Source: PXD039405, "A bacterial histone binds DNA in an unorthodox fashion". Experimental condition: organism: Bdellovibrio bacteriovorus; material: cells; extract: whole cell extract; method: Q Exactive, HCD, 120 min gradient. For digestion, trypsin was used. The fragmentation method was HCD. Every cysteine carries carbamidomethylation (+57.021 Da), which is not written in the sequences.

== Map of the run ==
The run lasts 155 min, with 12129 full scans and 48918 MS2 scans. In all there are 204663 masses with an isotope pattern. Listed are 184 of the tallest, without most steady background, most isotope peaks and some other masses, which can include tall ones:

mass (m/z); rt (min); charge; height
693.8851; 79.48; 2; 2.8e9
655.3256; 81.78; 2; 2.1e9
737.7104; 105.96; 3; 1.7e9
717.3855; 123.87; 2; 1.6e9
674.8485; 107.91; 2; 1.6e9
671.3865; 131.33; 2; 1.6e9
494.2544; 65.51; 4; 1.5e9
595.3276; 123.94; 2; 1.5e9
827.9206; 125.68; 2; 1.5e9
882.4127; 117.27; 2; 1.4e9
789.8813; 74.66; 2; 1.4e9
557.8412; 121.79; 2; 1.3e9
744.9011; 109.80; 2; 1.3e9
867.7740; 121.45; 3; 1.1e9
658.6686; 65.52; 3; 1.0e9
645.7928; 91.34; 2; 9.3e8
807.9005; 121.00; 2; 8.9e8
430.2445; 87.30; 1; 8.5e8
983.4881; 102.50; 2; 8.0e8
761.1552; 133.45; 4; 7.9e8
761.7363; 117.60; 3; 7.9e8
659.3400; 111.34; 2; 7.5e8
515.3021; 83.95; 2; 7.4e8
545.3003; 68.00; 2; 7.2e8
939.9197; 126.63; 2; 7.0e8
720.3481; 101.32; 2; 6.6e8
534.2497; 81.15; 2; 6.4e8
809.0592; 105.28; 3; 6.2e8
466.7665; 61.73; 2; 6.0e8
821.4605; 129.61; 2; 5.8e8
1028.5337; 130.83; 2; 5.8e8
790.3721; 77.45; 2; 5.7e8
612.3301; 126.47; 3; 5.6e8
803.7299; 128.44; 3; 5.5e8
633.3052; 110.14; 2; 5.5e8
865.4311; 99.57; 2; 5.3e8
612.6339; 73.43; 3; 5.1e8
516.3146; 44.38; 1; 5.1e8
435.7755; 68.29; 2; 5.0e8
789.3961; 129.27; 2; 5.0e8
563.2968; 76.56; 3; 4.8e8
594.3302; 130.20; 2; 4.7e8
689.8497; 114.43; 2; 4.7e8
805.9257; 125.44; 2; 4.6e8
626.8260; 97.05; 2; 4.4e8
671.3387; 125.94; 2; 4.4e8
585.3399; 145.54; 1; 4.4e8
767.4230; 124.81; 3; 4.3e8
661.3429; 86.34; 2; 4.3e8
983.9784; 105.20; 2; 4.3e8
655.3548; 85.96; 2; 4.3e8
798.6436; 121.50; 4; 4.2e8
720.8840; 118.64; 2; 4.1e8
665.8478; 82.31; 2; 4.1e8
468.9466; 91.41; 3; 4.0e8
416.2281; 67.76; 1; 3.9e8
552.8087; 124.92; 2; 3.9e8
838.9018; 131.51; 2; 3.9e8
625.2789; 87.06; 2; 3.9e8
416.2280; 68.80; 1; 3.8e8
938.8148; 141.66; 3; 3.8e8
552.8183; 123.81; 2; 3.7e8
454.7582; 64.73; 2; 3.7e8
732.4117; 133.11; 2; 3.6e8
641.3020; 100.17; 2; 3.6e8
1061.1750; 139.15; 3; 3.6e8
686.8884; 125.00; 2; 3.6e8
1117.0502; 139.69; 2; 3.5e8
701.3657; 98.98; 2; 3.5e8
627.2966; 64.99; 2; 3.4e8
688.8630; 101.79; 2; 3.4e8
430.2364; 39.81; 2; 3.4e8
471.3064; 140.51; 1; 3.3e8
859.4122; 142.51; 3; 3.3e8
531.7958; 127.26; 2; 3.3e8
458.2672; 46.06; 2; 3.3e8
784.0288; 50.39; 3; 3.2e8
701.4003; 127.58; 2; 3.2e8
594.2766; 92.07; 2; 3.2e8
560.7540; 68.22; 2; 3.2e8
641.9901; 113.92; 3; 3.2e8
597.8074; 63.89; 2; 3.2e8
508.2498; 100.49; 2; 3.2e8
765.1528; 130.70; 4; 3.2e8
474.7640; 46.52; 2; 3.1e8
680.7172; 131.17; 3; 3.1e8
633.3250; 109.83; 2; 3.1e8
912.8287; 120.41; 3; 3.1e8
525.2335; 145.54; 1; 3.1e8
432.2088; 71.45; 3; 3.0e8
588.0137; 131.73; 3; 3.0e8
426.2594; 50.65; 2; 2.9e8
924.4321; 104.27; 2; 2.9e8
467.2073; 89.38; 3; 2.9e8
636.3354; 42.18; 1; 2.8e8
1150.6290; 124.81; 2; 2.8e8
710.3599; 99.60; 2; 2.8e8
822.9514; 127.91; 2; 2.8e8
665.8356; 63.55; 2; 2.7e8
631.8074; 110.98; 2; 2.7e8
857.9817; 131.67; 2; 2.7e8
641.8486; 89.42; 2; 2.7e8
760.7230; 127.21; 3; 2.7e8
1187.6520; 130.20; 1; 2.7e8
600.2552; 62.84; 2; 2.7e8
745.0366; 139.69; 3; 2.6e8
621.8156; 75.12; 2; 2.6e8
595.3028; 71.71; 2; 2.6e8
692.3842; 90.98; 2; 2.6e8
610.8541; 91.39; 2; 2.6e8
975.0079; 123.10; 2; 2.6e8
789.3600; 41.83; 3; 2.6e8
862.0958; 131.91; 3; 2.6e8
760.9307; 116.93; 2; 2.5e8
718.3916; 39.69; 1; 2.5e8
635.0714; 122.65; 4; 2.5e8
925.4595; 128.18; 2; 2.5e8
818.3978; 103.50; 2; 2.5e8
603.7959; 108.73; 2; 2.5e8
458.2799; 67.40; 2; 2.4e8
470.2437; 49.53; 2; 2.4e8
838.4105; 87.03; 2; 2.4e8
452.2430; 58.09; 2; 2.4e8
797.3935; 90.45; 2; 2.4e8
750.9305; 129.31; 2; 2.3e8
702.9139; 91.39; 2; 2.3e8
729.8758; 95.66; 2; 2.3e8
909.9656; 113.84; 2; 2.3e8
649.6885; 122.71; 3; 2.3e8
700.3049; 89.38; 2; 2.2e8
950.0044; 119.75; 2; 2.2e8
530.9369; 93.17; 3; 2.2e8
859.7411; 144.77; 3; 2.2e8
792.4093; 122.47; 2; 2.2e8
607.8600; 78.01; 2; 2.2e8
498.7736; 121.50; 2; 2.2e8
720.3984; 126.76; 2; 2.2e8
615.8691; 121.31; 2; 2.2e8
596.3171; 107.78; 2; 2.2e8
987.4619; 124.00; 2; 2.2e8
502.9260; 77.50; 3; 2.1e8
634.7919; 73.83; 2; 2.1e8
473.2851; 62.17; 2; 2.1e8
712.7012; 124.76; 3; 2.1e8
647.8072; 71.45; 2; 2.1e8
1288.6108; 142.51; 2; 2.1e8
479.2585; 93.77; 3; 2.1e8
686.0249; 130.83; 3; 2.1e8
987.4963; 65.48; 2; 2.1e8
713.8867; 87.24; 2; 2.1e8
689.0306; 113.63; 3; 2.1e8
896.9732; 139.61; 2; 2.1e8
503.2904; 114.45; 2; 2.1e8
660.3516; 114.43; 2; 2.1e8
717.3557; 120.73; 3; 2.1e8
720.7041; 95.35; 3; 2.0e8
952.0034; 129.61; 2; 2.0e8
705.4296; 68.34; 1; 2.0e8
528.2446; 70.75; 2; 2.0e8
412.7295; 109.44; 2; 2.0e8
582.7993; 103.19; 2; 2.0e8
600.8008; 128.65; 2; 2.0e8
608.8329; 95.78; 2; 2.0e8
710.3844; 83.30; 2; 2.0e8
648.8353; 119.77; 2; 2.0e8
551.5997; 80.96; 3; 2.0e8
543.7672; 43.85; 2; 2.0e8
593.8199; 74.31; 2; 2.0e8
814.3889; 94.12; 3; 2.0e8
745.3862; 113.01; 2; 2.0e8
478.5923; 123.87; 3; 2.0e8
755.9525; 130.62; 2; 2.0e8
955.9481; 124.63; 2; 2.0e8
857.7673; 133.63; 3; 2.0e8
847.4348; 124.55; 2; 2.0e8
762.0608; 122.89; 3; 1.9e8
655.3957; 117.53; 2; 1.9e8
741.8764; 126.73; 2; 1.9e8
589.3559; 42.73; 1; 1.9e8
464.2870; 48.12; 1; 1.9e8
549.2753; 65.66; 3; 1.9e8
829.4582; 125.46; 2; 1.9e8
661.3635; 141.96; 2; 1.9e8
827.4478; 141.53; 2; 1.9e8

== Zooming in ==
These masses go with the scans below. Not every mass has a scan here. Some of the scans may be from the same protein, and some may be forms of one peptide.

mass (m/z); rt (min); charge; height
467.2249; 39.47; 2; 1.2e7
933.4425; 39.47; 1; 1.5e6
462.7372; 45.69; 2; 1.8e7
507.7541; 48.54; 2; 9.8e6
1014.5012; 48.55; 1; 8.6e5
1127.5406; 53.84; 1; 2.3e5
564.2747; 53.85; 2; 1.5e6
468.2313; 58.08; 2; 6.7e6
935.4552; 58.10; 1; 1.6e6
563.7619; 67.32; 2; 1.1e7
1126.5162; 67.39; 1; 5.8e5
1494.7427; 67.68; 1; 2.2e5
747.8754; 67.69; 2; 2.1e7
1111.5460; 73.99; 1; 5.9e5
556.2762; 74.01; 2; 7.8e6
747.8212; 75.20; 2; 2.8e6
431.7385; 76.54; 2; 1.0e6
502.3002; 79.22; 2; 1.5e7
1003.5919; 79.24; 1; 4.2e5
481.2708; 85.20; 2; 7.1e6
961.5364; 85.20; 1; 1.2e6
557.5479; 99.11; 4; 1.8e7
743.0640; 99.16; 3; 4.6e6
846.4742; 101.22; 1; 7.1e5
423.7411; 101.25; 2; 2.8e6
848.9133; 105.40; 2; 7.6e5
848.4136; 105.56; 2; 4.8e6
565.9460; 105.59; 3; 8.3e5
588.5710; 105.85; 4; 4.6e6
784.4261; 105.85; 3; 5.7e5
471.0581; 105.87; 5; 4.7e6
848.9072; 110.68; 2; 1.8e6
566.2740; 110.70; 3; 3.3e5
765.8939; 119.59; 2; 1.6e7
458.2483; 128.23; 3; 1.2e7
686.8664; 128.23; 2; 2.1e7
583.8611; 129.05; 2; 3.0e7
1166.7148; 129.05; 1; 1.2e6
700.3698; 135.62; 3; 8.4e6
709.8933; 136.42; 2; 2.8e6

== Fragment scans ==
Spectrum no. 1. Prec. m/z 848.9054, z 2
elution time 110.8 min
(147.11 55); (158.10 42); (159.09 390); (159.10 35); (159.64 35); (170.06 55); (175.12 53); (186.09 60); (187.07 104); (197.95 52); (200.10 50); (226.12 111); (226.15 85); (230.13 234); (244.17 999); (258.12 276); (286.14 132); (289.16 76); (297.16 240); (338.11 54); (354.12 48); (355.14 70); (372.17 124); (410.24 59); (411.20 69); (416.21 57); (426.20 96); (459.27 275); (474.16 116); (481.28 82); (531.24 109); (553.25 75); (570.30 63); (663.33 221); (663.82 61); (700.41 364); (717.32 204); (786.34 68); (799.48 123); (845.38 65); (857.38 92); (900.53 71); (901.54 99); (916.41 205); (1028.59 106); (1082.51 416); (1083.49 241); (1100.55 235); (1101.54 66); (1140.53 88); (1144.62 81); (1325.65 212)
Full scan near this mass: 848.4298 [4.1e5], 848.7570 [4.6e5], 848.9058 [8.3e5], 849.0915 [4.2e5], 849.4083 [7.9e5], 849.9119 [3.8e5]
Peptide matches:
1. WANPQALAQWN[Deamidated]GDPK (very high)
What each peak is:
y1 147.11
imm W 159.09
internal AN 186.09
internal QA 200.10
internal PQ 226.12
y2-H2O 226.15
a2 230.13
y2 244.17
b2 258.12
internal PQA 297.16
b3-NH3 355.14
b3 372.17
internal PQAL 410.24
internal ANPQ 411.20
y4 416.21
internal WN[Deamidated]GD 474.16
internal PQALA 481.28
y5 531.24
y12 2+ 663.33
y6 717.32
y7 845.38
y8 916.41
y10 1100.55
y12 1325.65

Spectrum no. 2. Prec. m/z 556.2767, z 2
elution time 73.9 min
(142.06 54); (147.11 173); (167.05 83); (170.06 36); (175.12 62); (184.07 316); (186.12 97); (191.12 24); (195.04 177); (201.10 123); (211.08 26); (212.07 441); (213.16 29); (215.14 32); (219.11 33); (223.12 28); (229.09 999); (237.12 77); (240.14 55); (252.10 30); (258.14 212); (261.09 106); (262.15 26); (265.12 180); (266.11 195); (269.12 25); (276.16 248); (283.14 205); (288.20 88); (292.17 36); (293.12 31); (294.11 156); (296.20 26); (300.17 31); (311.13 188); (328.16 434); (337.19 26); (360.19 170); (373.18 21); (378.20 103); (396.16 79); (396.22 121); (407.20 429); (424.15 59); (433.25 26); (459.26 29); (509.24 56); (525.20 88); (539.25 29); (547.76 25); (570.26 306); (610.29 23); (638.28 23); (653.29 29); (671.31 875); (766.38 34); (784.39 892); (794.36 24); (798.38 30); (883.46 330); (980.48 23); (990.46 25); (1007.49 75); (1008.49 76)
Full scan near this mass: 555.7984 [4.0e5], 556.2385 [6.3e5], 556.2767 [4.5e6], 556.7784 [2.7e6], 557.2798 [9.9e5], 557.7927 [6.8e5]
Peptide matches:
1. NNVITYMEK (very high)
What each peak is:
y1 147.11
a2 201.10
b2-H2O 211.08
b2-NH3 212.07
internal VI 213.16
internal IT 215.14
b2 229.09
internal TY-CO 237.12
y2-H2O 258.14
internal ME 261.09
internal TY 265.12
y2 276.16
a3 300.17
b3-NH3 311.13
b3 328.16
internal ITY-H2O 360.19
internal ITY 378.20
internal TYM 396.16
y3 407.20
internal YME 424.15
internal TYME 525.20
precursor-NH3 2+ 547.76
y4 570.26
y5-H2O 653.29
y5 671.31
y6-H2O 766.38
y6 784.39
y7 883.46
y8-NH3 980.48

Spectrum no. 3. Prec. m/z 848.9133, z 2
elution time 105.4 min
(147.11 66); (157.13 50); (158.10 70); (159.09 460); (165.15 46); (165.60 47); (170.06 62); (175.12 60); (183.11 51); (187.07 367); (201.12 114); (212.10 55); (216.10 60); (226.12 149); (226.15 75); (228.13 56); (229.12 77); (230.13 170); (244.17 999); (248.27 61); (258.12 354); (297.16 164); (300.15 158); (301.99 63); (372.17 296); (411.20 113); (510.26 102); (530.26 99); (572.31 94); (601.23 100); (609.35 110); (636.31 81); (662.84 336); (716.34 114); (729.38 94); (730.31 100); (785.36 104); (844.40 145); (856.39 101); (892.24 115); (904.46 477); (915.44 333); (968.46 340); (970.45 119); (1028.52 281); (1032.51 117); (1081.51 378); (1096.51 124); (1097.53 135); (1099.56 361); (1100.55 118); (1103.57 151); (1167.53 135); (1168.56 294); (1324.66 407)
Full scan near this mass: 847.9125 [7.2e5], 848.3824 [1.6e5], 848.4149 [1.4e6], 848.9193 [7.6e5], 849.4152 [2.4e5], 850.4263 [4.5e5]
Peptide matches:
1. WANPQALAQWNGDPK at M+1 (very high)
What each peak is:
y1 147.11
imm W 159.09
internal NP 212.10
internal PQ 226.12
y2-H2O 226.15
a2 230.13
y2 244.17
b2 258.12
internal PQA 297.16
b3 372.17
y5 530.26
y12 2+ 662.84
y6 716.34
y7 844.40
y8 915.44
y9 1028.52
y10 1099.56
y12 1324.66

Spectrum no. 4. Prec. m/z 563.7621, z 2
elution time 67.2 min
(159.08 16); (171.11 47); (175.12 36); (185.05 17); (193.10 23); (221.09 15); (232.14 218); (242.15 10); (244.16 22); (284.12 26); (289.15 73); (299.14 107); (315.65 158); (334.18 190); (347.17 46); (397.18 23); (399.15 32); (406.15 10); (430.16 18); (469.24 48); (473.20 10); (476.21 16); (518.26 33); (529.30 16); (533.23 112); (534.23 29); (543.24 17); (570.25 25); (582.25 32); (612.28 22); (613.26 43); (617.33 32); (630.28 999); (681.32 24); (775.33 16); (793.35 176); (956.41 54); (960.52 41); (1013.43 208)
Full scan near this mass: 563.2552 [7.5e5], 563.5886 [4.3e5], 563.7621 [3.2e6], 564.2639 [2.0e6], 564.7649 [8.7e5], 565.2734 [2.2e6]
Peptide matches:
1. IGYYPGEDGR (very high)
What each peak is:
b2 171.11
y1 175.12
internal GY-CO 193.10
internal GY 221.09
y2 232.14
internal PGE 284.12
y6 2+ 315.65
b3 334.18
y3 347.17
y7 2+ 397.18
internal PGED 399.15
y4 476.21
y5 533.23
y6-H2O 612.28
y6-NH3 613.26
y6 630.28
y7-H2O 775.33
y7 793.35
y8 956.41
y9 1013.43

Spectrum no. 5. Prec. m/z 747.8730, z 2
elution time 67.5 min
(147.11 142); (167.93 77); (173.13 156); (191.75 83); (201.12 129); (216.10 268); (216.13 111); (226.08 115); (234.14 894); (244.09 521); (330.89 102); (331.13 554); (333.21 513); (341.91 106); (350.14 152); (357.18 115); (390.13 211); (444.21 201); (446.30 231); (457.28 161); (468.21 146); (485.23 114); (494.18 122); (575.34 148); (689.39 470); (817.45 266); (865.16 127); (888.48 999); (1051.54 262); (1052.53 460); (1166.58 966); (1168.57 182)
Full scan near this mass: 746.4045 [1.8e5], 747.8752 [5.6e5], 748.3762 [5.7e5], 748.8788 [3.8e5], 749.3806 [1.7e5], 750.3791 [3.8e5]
Peptide matches:
1. ISQDYAQNEIVSK (very high)
What each peak is:
y1 147.11
a2 173.13
b2 201.12
internal SQ 216.10
y2-H2O 216.13
y2 234.14
internal QD 244.09
internal SQD 331.13
y3 333.21
internal DYA 350.14
internal NEI 357.18
b4 444.21
y4 446.30
internal QNEI 485.23
y5 575.34
y6 689.39
y7 817.45
y8 888.48
y9 1051.54
y10 1166.58

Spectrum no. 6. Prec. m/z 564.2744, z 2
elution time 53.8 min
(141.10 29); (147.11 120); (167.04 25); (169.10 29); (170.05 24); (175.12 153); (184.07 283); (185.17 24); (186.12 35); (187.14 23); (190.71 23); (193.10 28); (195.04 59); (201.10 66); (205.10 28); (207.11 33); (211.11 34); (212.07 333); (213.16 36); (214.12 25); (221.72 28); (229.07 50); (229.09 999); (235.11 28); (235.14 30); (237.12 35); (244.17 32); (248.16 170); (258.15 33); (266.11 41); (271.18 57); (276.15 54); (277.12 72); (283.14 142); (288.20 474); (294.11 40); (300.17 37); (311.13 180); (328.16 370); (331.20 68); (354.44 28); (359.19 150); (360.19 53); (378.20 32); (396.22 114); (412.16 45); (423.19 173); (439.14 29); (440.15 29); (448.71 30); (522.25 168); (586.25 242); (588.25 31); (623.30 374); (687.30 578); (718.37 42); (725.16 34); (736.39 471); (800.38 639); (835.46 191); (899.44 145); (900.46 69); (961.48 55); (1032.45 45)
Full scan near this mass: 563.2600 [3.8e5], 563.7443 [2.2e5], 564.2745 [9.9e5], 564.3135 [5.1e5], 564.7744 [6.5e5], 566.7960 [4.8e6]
Against scan 2, the neutral mass is about 16.00 Da heavier. Shared peaks include that scan's b2, b3, y1 and y2. Shifted by that mass: scan 2's y3 to 423.19, y4 to 586.25, y5 to 687.30, y6 to 800.38.
Peptide matches:
1. NNVITYM[Oxidation]EK (very high)
What each peak is:
y1 147.11
internal VI-CO 185.17
internal NV-CO 186.12
a2 201.10
b2-NH3 212.07
internal VI 213.16
internal NV 214.12
b2 229.09
y2-H2O 258.15
y2 276.15
a3 300.17
b3-NH3 311.13
b3 328.16
y3-CH4SO 359.19
internal ITY-H2O 360.19
internal ITY 378.20
internal TYM[Oxidation] 412.16
y3 423.19
internal YM[Oxidation]E 440.15
y4-CH4SO 522.25
y4 586.25
y5-CH4SO 623.30
y5 687.30
y6-CH4SO 736.39
y6 800.38
y7-CH4SO 835.46

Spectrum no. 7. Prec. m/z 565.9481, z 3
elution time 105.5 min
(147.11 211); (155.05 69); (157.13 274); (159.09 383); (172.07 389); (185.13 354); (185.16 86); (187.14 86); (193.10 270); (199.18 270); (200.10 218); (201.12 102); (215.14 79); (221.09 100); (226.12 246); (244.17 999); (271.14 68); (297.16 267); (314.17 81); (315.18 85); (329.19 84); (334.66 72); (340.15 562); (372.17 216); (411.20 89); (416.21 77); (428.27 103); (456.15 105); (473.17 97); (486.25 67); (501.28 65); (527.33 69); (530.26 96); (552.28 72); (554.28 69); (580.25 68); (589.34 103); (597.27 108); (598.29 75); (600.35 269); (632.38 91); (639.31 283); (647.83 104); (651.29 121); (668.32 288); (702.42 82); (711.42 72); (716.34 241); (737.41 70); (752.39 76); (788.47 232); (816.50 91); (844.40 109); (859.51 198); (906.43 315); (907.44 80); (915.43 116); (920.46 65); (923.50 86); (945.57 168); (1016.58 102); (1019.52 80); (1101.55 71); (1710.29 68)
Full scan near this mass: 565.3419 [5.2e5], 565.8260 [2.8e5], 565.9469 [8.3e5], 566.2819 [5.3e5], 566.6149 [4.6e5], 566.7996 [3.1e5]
Against scan 1, the neutral mass is about 0.97 Da lighter. Recurring here: that scan's b3, y1, y2 and y4. Moved by the same mass: that scan's y5 to 530.26, y6 to 716.34, y7 to 844.40, y8 to 915.43.
Peptide matches:
1. WANPQALAQWNGDPK (very high)
What each peak is:
y1 147.11
imm W 159.09
y2 244.17
internal PQA 297.16
b3 372.17
internal ANPQ 411.20
y4 416.21
internal WNGD 473.17
y5 530.26
b5-NH3 580.25
b5 597.27
b6-NH3 651.29
b6 668.32
y6 716.34
y7 844.40
y8 915.43

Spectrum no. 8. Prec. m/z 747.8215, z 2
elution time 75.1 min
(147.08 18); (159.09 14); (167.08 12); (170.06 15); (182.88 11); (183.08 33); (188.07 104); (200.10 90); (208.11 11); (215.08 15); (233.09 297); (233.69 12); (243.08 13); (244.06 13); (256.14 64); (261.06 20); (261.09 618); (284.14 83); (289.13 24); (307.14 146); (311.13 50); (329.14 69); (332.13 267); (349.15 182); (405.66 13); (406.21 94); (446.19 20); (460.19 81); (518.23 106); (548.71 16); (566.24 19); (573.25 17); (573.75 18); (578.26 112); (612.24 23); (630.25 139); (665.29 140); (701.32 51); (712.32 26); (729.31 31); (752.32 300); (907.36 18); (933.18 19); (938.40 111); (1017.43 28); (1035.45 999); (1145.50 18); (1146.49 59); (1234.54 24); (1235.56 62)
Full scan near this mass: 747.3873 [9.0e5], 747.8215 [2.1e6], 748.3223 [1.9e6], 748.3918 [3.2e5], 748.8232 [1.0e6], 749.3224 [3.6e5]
Peptide matches:
1. MEAQPWSSGDVCK (very high)
What each peak is:
imm W 159.09
internal AQ 200.10
a2 233.09
b2-H2O 243.08
internal PW-CO 256.14
b2 261.09
internal PW 284.14
y2-H2O 289.13
y2 307.14
internal EAQ-H2O 311.13
internal EAQ 329.14
b3 332.13
y3 406.21
b4 460.19
y9 2+ 518.23
y10-NH3 2+ 573.75
y5 578.26
internal PWSSGD 630.25
y6 665.29
y7 752.32
y8 938.40
y9 1035.45
y10-H2O 1145.50
y10-NH3 1146.49
y11 1234.54

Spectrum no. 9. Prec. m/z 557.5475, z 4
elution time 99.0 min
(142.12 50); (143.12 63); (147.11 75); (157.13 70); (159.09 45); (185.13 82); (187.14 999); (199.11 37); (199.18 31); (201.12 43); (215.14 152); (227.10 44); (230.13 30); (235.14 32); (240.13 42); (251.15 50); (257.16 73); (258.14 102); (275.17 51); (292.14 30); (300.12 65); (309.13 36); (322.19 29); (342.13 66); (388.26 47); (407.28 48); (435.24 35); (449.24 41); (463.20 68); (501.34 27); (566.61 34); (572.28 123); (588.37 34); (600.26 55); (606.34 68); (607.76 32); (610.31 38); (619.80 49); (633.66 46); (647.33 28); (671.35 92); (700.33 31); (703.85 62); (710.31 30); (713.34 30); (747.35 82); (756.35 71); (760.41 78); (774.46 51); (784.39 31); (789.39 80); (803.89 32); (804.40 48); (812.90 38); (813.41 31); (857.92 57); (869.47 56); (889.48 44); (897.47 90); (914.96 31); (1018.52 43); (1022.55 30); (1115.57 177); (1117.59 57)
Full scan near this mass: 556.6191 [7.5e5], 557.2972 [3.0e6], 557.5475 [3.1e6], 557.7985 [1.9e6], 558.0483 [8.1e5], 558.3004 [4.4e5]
Peptide matches:
1. TIIALHGNPGHPEDWSLLQK at M+1 (very high)
What each peak is:
y1 147.11
internal IA-CO 157.13
imm W 159.09
internal IA 185.13
a2 187.14
internal PE-CO 199.11
internal SL 201.12
b2 215.14
internal PE 227.10
internal LH 251.15
y2-H2O 257.16
y2-NH3 258.14
y2 275.17
internal PGH 292.14
internal HGN 309.13
internal ALH 322.19
internal PED 342.13
y3 388.26
y4 501.34
y15 3+ 572.28
y5 588.37
y17 3+ 633.66
y18 3+ 671.35
y12 2+ 703.85
y6 774.46
y14 2+ 789.39
y15 2+ 857.92
y7 889.48
y8 1018.52
y9 1115.57

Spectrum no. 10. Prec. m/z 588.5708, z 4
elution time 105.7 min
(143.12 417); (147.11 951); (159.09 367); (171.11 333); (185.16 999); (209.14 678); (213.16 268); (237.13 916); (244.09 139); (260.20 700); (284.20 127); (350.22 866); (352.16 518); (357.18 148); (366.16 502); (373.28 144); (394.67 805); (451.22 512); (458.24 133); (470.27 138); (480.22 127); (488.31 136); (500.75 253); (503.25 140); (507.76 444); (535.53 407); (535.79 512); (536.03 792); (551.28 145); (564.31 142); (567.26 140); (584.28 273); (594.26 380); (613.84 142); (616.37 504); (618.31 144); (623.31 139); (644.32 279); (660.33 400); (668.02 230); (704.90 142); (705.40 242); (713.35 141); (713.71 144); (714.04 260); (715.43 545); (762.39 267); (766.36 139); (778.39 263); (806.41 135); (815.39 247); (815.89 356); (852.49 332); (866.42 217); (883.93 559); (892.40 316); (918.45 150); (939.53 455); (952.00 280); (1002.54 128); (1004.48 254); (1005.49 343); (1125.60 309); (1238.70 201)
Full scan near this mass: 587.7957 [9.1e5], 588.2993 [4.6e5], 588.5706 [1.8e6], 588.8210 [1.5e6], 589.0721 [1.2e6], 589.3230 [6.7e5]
Peptide matches:
1. IVHVDNAGHGLLWSHVQDILK (very high)
What each peak is:
internal GL-CO 143.12
y1 147.11
imm W 159.09
internal GL 171.11
a2 185.16
internal VH-CO 209.14
b2 213.16
internal VH 237.13
internal QD 244.09
y2 260.20
internal GLL 284.20
b3 350.22
internal HVD 352.16
internal QDI 357.18
y3 373.28
y8 2+ 470.27
internal HVQD 480.22
y4 488.31
b10 2+ 500.75
y19 4+ 535.53
y19 4+ iso1 535.79
y19 4+ iso2 536.03
b5 564.31
b12 2+ 613.84
y5 616.37
b18 3+ 660.33
y18 3+ 668.02
y12 2+ 704.90
y12 2+ iso1 705.40
y19 3+ 713.71
y19 3+ iso1 714.04
y6 715.43
b8 806.41
y7 852.49
y8 939.53
y17 2+ 952.00
y9 1125.60
y10 1238.70

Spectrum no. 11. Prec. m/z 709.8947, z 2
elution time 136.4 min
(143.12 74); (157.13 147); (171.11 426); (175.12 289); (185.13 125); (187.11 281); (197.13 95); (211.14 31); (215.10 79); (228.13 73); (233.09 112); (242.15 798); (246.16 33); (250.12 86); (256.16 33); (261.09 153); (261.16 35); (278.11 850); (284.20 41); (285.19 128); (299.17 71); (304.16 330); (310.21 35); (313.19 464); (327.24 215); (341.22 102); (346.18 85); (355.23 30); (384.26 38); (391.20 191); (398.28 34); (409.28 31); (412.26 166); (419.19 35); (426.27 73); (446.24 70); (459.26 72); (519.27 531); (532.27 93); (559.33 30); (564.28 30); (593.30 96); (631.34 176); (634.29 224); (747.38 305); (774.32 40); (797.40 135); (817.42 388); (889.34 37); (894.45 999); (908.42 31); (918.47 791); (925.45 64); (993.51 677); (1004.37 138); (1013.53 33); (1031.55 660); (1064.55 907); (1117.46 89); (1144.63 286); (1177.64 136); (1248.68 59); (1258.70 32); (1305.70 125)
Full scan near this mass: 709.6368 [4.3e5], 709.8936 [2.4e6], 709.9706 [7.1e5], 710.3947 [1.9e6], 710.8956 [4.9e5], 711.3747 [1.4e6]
Peptide matches:
1. IGAIAVFLDSWAR (very high)
What each peak is:
a2 143.12
internal AI-CO 157.13
b2 171.11
y1 175.12
internal AI 185.13
b3 242.15
y2 246.16
internal AIA 256.16
internal FL 261.16
internal IAV 284.20
internal GAIA 313.19
a4 327.24
b4 355.23
a5 398.28
b5 426.27
y4 519.27
y5 634.29
y6 747.38
y7 894.45
y8 993.51
y9 1064.55
y10 1177.64
y11 1248.68
y12 1305.70

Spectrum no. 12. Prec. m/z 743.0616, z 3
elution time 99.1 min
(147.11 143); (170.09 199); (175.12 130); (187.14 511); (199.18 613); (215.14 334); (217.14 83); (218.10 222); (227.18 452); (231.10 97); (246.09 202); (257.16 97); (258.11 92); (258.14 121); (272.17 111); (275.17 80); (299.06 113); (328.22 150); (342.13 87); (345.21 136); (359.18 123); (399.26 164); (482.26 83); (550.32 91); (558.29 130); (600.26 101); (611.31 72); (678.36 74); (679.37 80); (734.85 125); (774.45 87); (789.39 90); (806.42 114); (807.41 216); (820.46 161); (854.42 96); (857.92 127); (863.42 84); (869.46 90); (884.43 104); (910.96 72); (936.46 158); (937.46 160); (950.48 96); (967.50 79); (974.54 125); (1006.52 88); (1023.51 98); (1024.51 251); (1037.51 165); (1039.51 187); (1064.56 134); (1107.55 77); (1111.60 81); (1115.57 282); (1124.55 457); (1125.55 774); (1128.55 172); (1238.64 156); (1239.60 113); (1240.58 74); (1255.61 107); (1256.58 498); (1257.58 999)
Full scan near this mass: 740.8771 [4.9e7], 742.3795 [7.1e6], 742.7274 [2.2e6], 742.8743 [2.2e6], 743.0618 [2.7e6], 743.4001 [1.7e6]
Peptide matches:
1. TIIALHGNPGHPEDWSLLQK at M+1 (very high)
What each peak is:
y1 147.11
a2 187.14
b2 215.14
y2-H2O 257.16
y2-NH3 258.14
y2 275.17
b3 328.22
internal PED 342.13
b4 399.26
y9 2+ 558.29
y6 774.45
y14 2+ 789.39
b8 820.46
b16-H2O 2+ 854.42
y15 2+ 857.92
b16 2+ 863.42
b17-H2O 2+ 910.96
b18-H2O 2+ 967.50
b10 974.54
y18 2+ 1006.52
b11 1111.60
y9 1115.57

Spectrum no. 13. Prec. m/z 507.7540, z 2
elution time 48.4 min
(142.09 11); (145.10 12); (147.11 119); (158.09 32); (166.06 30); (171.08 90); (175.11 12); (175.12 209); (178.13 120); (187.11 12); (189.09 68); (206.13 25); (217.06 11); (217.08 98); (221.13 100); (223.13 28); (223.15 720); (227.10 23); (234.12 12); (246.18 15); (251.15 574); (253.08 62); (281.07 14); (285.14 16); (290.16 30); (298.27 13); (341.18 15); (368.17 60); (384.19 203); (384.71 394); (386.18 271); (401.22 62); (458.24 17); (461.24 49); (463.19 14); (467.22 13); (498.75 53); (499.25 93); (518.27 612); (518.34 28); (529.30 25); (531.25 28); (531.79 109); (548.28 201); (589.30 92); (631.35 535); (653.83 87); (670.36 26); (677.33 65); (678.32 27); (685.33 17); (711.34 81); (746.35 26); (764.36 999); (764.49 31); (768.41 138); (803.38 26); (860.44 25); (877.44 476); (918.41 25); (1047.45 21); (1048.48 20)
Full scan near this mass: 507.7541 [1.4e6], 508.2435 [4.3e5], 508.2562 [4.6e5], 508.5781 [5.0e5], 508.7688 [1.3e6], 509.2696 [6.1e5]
Peptide matches:
1. HLSEFPER (very high)
What each peak is:
y1-NH3 158.09
y1 175.12
internal SE-CO 189.09
internal SE 217.08
a2 223.15
internal PE 227.10
b2 251.15
y3-NH3 384.19
y3 401.22
b4 467.22
precursor-H2O 2+ 498.75
y4-NH3 531.25
y4 548.28
y5 677.33
b6 711.34
y6-H2O 746.35
y6 764.36
y7 877.44

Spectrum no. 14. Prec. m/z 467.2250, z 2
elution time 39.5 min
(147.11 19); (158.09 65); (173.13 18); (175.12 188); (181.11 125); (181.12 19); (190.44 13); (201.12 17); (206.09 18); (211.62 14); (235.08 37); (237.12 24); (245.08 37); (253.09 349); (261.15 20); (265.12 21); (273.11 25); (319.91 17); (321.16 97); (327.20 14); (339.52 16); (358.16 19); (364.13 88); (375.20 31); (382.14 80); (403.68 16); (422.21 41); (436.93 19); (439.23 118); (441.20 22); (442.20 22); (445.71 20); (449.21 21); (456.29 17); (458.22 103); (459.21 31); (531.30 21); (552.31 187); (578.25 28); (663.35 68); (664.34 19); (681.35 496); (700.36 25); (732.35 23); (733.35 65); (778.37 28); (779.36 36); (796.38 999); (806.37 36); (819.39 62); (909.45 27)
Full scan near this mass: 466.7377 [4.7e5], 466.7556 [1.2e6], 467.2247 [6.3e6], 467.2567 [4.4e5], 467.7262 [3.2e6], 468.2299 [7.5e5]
Peptide matches:
1. HDEITYR (very high)
What each peak is:
y1-NH3 158.09
y1 175.12
b2-H2O 235.08
internal TY-CO 237.12
internal DE 245.08
b2 253.09
internal TY 265.12
y2-NH3 321.16
internal DEI 358.16
b3-H2O 364.13
b3 382.14
y3-NH3 422.21
y3 439.23
precursor-H2O 2+ 458.22
y4 552.31
b5-H2O 578.25
y5-H2O 663.35
y5 681.35
y6-H2O 778.37
y6-NH3 779.36
y6 796.38

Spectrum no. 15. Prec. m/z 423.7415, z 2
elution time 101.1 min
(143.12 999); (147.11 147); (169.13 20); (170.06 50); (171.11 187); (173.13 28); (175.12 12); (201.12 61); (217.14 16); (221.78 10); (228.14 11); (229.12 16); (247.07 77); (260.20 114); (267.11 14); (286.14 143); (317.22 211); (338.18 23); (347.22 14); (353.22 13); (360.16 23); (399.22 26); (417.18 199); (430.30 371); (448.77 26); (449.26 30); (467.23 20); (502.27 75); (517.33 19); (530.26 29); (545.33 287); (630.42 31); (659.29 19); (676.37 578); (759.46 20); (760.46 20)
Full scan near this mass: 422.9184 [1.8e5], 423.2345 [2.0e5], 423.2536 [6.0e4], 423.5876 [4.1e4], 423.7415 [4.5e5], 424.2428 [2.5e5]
Peptide matches:
1. GLMDIGIK (very high)
What each peak is:
a2 143.12
y1 147.11
b2 171.11
internal DI-CO 201.12
internal DI 229.12
internal MD 247.07
y2 260.20
internal DIG 286.14
y3 317.22
internal LMD 360.16
internal DIGI 399.22
b4 417.18
y4 430.30
a5 502.27
b5 530.26
y5 545.33
y6 676.37

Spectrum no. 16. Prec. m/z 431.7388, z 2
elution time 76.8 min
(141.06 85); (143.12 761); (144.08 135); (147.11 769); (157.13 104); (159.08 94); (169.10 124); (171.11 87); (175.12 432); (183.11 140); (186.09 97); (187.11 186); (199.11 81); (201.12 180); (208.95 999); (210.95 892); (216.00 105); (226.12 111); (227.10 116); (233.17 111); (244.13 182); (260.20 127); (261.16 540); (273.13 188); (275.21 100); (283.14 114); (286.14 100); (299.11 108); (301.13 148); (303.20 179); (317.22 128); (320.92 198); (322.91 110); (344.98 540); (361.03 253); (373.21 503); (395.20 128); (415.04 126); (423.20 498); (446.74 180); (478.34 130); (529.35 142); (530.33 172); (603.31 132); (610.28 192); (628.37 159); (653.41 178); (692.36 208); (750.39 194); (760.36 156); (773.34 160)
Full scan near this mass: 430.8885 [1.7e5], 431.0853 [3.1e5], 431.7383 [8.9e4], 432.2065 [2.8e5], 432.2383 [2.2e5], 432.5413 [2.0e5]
Compared with scan 15, this peptide measures about 15.99 Da heavier. Recurring here: scan 15's b2, y1, y2 and y3. Moved by the same mass: that scan's y6 to 692.36.
Peptide matches:
1. GLM[Oxidation]DIGIK (high)
What each peak is:
a2 143.12
y1 147.11
b2 171.11
y2 260.20
y3 317.22
y6-CH4SO 628.37
y6 692.36

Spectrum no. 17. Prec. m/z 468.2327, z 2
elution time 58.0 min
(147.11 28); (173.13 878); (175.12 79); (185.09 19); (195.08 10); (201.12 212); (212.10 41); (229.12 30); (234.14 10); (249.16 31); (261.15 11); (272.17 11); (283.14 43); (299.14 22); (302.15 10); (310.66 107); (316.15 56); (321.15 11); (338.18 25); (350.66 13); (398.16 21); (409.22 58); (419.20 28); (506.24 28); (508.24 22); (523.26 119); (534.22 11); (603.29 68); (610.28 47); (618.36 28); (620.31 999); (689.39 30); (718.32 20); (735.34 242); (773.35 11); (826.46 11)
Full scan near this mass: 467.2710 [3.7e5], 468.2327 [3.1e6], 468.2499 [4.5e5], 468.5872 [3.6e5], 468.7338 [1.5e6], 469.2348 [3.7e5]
Peptide matches:
1. SLDPNAYR (very high)
What each peak is:
a2 173.13
y1 175.12
b2 201.12
internal PN 212.10
internal LD 229.12
internal PNA 283.14
y5-NH3 2+ 302.15
y5 2+ 310.66
b3 316.15
y2-NH3 321.15
y2 338.18
internal DPNA 398.16
y3 409.22
y4-NH3 506.24
y4 523.26
y5-NH3 603.29
y5 620.31
y6-NH3 718.32
y6 735.34

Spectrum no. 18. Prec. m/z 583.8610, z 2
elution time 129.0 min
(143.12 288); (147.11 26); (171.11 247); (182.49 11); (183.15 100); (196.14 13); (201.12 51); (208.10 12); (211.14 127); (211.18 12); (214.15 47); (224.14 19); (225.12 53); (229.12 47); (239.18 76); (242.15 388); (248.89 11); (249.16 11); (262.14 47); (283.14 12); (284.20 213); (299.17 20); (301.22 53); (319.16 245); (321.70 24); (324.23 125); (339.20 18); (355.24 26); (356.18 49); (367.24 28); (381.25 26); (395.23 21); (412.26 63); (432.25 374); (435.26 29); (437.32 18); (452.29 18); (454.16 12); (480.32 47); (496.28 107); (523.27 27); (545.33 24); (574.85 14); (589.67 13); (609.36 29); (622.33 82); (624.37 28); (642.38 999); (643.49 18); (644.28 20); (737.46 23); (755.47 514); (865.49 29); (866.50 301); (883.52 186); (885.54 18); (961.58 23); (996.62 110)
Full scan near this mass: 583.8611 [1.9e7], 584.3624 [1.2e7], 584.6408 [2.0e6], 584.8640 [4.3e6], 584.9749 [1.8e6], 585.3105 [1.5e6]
Peptide matches:
1. GLLQLPILGDK (very high)
What each peak is:
a2 143.12
y1 147.11
b2 171.11
internal LP-CO 183.15
internal LP 211.14
internal LQ-CO 214.15
internal LQ 242.15
y2 262.14
b3 284.20
y3 319.16
y6 2+ 321.70
internal LPI 324.23
internal QLP 339.20
internal LLQ 355.24
internal PILG 381.25
b4-NH3 395.23
b4 412.26
y4 432.25
internal LPIL 437.32
internal LQLP 452.29
internal PILGD 496.28
y5 545.33
y6-H2O 624.37
y6 642.38
y7-H2O 737.46
y7 755.47
y8-NH3 866.50
y8 883.52
y9 996.62

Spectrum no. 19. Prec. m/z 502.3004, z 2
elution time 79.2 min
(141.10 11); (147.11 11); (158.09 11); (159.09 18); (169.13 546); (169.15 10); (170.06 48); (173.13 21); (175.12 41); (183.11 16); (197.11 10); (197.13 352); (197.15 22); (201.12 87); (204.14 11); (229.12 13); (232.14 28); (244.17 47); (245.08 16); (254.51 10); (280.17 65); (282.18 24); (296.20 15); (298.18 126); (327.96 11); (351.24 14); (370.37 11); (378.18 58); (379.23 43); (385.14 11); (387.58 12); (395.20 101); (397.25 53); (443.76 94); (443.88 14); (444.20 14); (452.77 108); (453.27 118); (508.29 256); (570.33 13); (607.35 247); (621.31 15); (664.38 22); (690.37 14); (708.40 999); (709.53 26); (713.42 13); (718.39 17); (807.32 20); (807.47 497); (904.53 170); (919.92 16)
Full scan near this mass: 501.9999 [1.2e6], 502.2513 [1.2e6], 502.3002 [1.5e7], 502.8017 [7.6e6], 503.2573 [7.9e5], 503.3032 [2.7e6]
Peptide matches:
1. VPVTVIYGR (very high)
What each peak is:
y1-NH3 158.09
a2 169.13
internal VT-CO 173.13
y1 175.12
internal VT-H2O 183.11
b2 197.13
internal VT 201.12
y2 232.14
internal PVT-H2O 280.17
b3 296.20
internal PVT 298.18
y3-NH3 378.18
b4-H2O 379.23
y3 395.20
b4 397.25
y8-H2O 2+ 443.76
y8 2+ 452.77
y8 2+ iso1 453.27
y4 508.29
y5 607.35
y6 708.40
y7 807.47
y8 904.53

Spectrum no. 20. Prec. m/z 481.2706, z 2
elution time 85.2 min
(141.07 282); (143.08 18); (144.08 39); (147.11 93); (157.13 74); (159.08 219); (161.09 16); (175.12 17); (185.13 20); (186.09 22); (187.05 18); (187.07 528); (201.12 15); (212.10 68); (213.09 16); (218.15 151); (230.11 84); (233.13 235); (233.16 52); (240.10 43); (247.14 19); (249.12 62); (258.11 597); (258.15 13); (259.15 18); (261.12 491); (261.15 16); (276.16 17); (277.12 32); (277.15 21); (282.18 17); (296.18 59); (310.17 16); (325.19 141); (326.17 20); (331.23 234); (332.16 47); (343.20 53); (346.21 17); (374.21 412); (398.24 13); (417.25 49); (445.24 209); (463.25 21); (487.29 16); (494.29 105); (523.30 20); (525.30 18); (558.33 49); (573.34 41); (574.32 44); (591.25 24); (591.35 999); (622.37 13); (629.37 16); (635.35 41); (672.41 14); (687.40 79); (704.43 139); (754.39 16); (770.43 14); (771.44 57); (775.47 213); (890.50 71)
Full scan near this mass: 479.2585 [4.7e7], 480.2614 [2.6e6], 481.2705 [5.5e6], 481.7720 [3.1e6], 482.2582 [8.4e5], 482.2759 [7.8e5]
Peptide matches:
1. ADALPYLAK (very high)
What each peak is:
y1 147.11
internal AL-CO 157.13
a2 159.08
internal AL 185.13
b2 187.07
y2-NH3 201.12
y2 218.15
a3 230.11
internal PY-CO 233.13
b3-H2O 240.10
b3 258.11
internal PY 261.12
internal YL 277.15
internal ALP 282.18
y5 2+ 296.18
y3 331.23
internal LPY 374.21
internal ALPY 445.24
internal LPYL 487.29
y4 494.29
y5-NH3 574.32
y5 591.35
y6-NH3 687.40
y6 704.43
y7 775.47
y8 890.50

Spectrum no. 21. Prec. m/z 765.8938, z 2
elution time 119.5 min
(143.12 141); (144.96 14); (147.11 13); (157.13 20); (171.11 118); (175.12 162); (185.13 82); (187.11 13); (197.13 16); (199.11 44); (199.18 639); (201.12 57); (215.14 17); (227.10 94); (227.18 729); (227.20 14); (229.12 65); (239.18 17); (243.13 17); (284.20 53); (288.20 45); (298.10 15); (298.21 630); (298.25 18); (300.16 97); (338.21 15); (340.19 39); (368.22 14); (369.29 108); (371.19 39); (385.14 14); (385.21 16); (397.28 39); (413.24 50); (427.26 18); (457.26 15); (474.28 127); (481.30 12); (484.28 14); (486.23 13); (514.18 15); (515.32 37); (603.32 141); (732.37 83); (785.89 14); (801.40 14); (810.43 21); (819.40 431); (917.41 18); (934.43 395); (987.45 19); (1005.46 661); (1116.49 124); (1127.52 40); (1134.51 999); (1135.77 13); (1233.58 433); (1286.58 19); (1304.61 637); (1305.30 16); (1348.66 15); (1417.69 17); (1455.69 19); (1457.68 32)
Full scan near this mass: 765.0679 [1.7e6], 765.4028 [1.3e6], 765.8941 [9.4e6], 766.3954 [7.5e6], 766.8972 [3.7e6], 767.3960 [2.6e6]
Peptide matches:
1. LLAVEADSEEWIR (very high)
What each peak is:
internal AV-CO 143.12
internal LA-CO 157.13
internal AV 171.11
y1 175.12
internal LA 185.13
a2 199.18
internal VE-CO 201.12
b2 227.18
internal VE 229.12
internal LAV 284.20
y2 288.20
b3 298.21
internal AVE 300.16
a4 369.29
internal AVEA 371.19
b4 397.28
internal LAVE 413.24
y3-NH3 457.26
y3 474.28
y4 603.32
y5 732.37
y6 819.40
y7 934.43
y8-H2O 987.45
y8 1005.46
y9-H2O 1116.49
y9 1134.51
y10 1233.58
y11 1304.61
y12 1417.69

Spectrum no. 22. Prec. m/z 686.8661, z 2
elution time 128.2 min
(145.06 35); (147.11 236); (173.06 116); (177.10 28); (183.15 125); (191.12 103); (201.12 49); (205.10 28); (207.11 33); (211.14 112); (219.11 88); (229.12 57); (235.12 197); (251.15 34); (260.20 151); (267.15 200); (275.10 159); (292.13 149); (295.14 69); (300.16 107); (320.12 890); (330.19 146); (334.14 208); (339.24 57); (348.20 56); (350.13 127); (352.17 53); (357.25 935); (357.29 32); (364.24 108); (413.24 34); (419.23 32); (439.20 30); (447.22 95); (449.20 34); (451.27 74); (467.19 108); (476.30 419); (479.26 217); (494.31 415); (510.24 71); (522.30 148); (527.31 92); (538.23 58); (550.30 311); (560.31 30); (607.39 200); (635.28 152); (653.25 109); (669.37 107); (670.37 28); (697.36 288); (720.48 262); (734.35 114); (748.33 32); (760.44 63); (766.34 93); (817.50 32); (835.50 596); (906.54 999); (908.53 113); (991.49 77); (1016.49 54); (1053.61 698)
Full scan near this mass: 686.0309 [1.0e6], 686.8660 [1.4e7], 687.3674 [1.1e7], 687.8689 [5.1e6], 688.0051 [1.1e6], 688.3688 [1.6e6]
Peptide matches:
1. DGFFADLIHPLK (very high)
What each peak is:
a2 145.06
y1 147.11
b2 173.06
internal GF-CO 177.10
internal PL-CO 183.15
internal FA-CO 191.12
internal DL-CO 201.12
internal GF 205.10
internal PL 211.14
internal FA 219.11
internal DL 229.12
internal HP 235.12
internal IH 251.15
y2 260.20
internal FF-CO 267.15
a3 292.13
internal FF 295.14
internal ADL 300.16
b3 320.12
internal FAD 334.14
y3-H2O 339.24
internal IHP 348.20
internal GFF 352.17
y3 357.25
internal LIH 364.24
internal ADLI 413.24
a4 439.20
internal FADL 447.22
b4 467.19
y4-H2O 476.30
internal DLIH 479.26
y4 494.31
a5 510.24
y9 2+ 527.31
b5 538.23
y5 607.39
b6 653.25
y6 720.48
b7-H2O 748.33
b7 766.34
y7-H2O 817.50
y7 835.50
y8 906.54
b9 1016.49
y9 1053.61

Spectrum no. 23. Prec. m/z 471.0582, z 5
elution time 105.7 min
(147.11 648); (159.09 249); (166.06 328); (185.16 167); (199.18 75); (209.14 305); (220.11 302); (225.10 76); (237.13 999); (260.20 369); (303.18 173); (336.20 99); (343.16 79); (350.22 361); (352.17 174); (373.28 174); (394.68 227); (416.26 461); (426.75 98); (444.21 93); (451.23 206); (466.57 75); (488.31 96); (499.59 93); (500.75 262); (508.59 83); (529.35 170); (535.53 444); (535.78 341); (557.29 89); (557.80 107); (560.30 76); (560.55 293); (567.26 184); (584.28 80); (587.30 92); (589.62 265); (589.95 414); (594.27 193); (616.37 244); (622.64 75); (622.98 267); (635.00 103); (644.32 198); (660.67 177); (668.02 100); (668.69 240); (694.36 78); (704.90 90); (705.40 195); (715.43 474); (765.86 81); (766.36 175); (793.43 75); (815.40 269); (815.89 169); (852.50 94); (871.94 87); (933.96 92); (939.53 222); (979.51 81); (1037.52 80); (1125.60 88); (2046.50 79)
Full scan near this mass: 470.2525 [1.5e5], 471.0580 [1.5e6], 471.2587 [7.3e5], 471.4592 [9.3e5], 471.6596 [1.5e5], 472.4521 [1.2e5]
Same neutral mass as scan 10, in a different charge state and at about the same time. The peaks in common include that scan's y4, y5, y6, y7, y8, y9, y12 2+ and y18 3+.
Peptide matches:
1. IVHVDNAGHGLLWSHVQDILK (very high)
What each peak is:
y1 147.11
imm W 159.09
a2 185.16
y2 260.20
internal VHV 336.20
internal VQD 343.16
b3 350.22
internal HVD 352.17
y3 373.28
y7 2+ 426.75
y4 488.31
b10 2+ 500.75
b11 2+ 557.29
b11 2+ iso1 557.80
y5 616.37
y17 3+ 635.00
y18 3+ 668.02
y12 2+ 704.90
y6 715.43
y14-NH3 2+ 793.43
y7 852.50
y8 939.53
y9 1125.60

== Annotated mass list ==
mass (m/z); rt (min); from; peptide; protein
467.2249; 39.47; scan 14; HDEITYR; AMP-ligase (Q6MIK4)
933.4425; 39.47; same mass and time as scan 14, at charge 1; HDEITYR; AMP-ligase (Q6MIK4)
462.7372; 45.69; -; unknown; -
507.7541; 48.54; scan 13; HLSEFPER; AMP-ligase (Q6MIK4)
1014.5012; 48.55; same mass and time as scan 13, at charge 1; HLSEFPER; AMP-ligase (Q6MIK4)
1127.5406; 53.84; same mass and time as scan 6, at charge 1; NNVITYM[Oxidation]EK; AMP-ligase (Q6MIK4)
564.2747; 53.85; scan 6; NNVITYM[Oxidation]EK; AMP-ligase (Q6MIK4)
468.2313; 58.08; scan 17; SLDPNAYR; AMP-ligase (Q6MIK4)
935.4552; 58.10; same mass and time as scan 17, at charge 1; SLDPNAYR; AMP-ligase (Q6MIK4)
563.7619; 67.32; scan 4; IGYYPGEDGR; AMP-ligase (Q6MIK4)
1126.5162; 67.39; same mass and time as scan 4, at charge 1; IGYYPGEDGR; AMP-ligase (Q6MIK4)
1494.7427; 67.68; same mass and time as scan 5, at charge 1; ISQDYAQNEIVSK; AMP-ligase (Q6MIK4)
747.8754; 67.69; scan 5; ISQDYAQNEIVSK; AMP-ligase (Q6MIK4)
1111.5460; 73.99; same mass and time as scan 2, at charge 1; NNVITYMEK; AMP-ligase (Q6MIK4)
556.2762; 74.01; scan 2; NNVITYMEK; AMP-ligase (Q6MIK4)
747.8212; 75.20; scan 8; MEAQPWSSGDVCK; AMP-ligase (Q6MIK4)
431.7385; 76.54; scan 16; GLM[Oxidation]DIGIK; AMP-ligase (Q6MIK4)
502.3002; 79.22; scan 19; VPVTVIYGR; AMP-ligase (Q6MIK4)
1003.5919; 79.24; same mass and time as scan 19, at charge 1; VPVTVIYGR; AMP-ligase (Q6MIK4)
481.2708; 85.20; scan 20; ADALPYLAK; AMP-ligase (Q6MIK4)
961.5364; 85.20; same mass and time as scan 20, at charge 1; ADALPYLAK; AMP-ligase (Q6MIK4)
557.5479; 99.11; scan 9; TIIALHGNPGHPEDWSLLQK at M+1; AMP-ligase (Q6MIK4)
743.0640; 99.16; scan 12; TIIALHGNPGHPEDWSLLQK at M+1; AMP-ligase (Q6MIK4)
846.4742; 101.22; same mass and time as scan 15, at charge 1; GLMDIGIK; AMP-ligase (Q6MIK4)
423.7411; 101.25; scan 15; GLMDIGIK; AMP-ligase (Q6MIK4)
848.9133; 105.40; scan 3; WANPQALAQWNGDPK at M+1; AMP-ligase (Q6MIK4)
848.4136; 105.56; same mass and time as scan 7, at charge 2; WANPQALAQWNGDPK; AMP-ligase (Q6MIK4)
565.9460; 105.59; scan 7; WANPQALAQWNGDPK; AMP-ligase (Q6MIK4)
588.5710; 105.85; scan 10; IVHVDNAGHGLLWSHVQDILK; AMP-ligase (Q6MIK4)
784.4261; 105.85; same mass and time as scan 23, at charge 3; IVHVDNAGHGLLWSHVQDILK; AMP-ligase (Q6MIK4)
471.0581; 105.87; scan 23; IVHVDNAGHGLLWSHVQDILK; AMP-ligase (Q6MIK4)
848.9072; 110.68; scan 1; WANPQALAQWN[Deamidated]GDPK; AMP-ligase (Q6MIK4)
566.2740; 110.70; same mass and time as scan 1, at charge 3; WANPQALAQWN[Deamidated]GDPK; AMP-ligase (Q6MIK4)
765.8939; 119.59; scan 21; LLAVEADSEEWIR; AMP-ligase (Q6MIK4)
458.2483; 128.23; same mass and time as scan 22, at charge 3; DGFFADLIHPLK; AMP-ligase (Q6MIK4)
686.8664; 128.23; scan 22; DGFFADLIHPLK; AMP-ligase (Q6MIK4)
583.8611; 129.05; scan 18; GLLQLPILGDK; AMP-ligase (Q6MIK4)
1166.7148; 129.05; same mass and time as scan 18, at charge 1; GLLQLPILGDK; AMP-ligase (Q6MIK4)
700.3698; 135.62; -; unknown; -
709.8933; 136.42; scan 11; IGAIAVFLDSWAR; AMP-ligase (Q6MIK4)

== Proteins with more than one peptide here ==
- Scans 1, 2, 3, 4, 5, 6, 7, 8, 9, 10, 11, 12, 13, 14, 15, 16, 17, 18, 19, 20, 21, 22 and 23: 17 peptides of AMP-ligase (Bd3151, Q6MIK4). These scans cover residues 3-43, 97-107, 118-138, 159-180, 184-196, 202-222, 239-265, 270-284, 289-295, 307-314 and 339-351 of its 805 residues.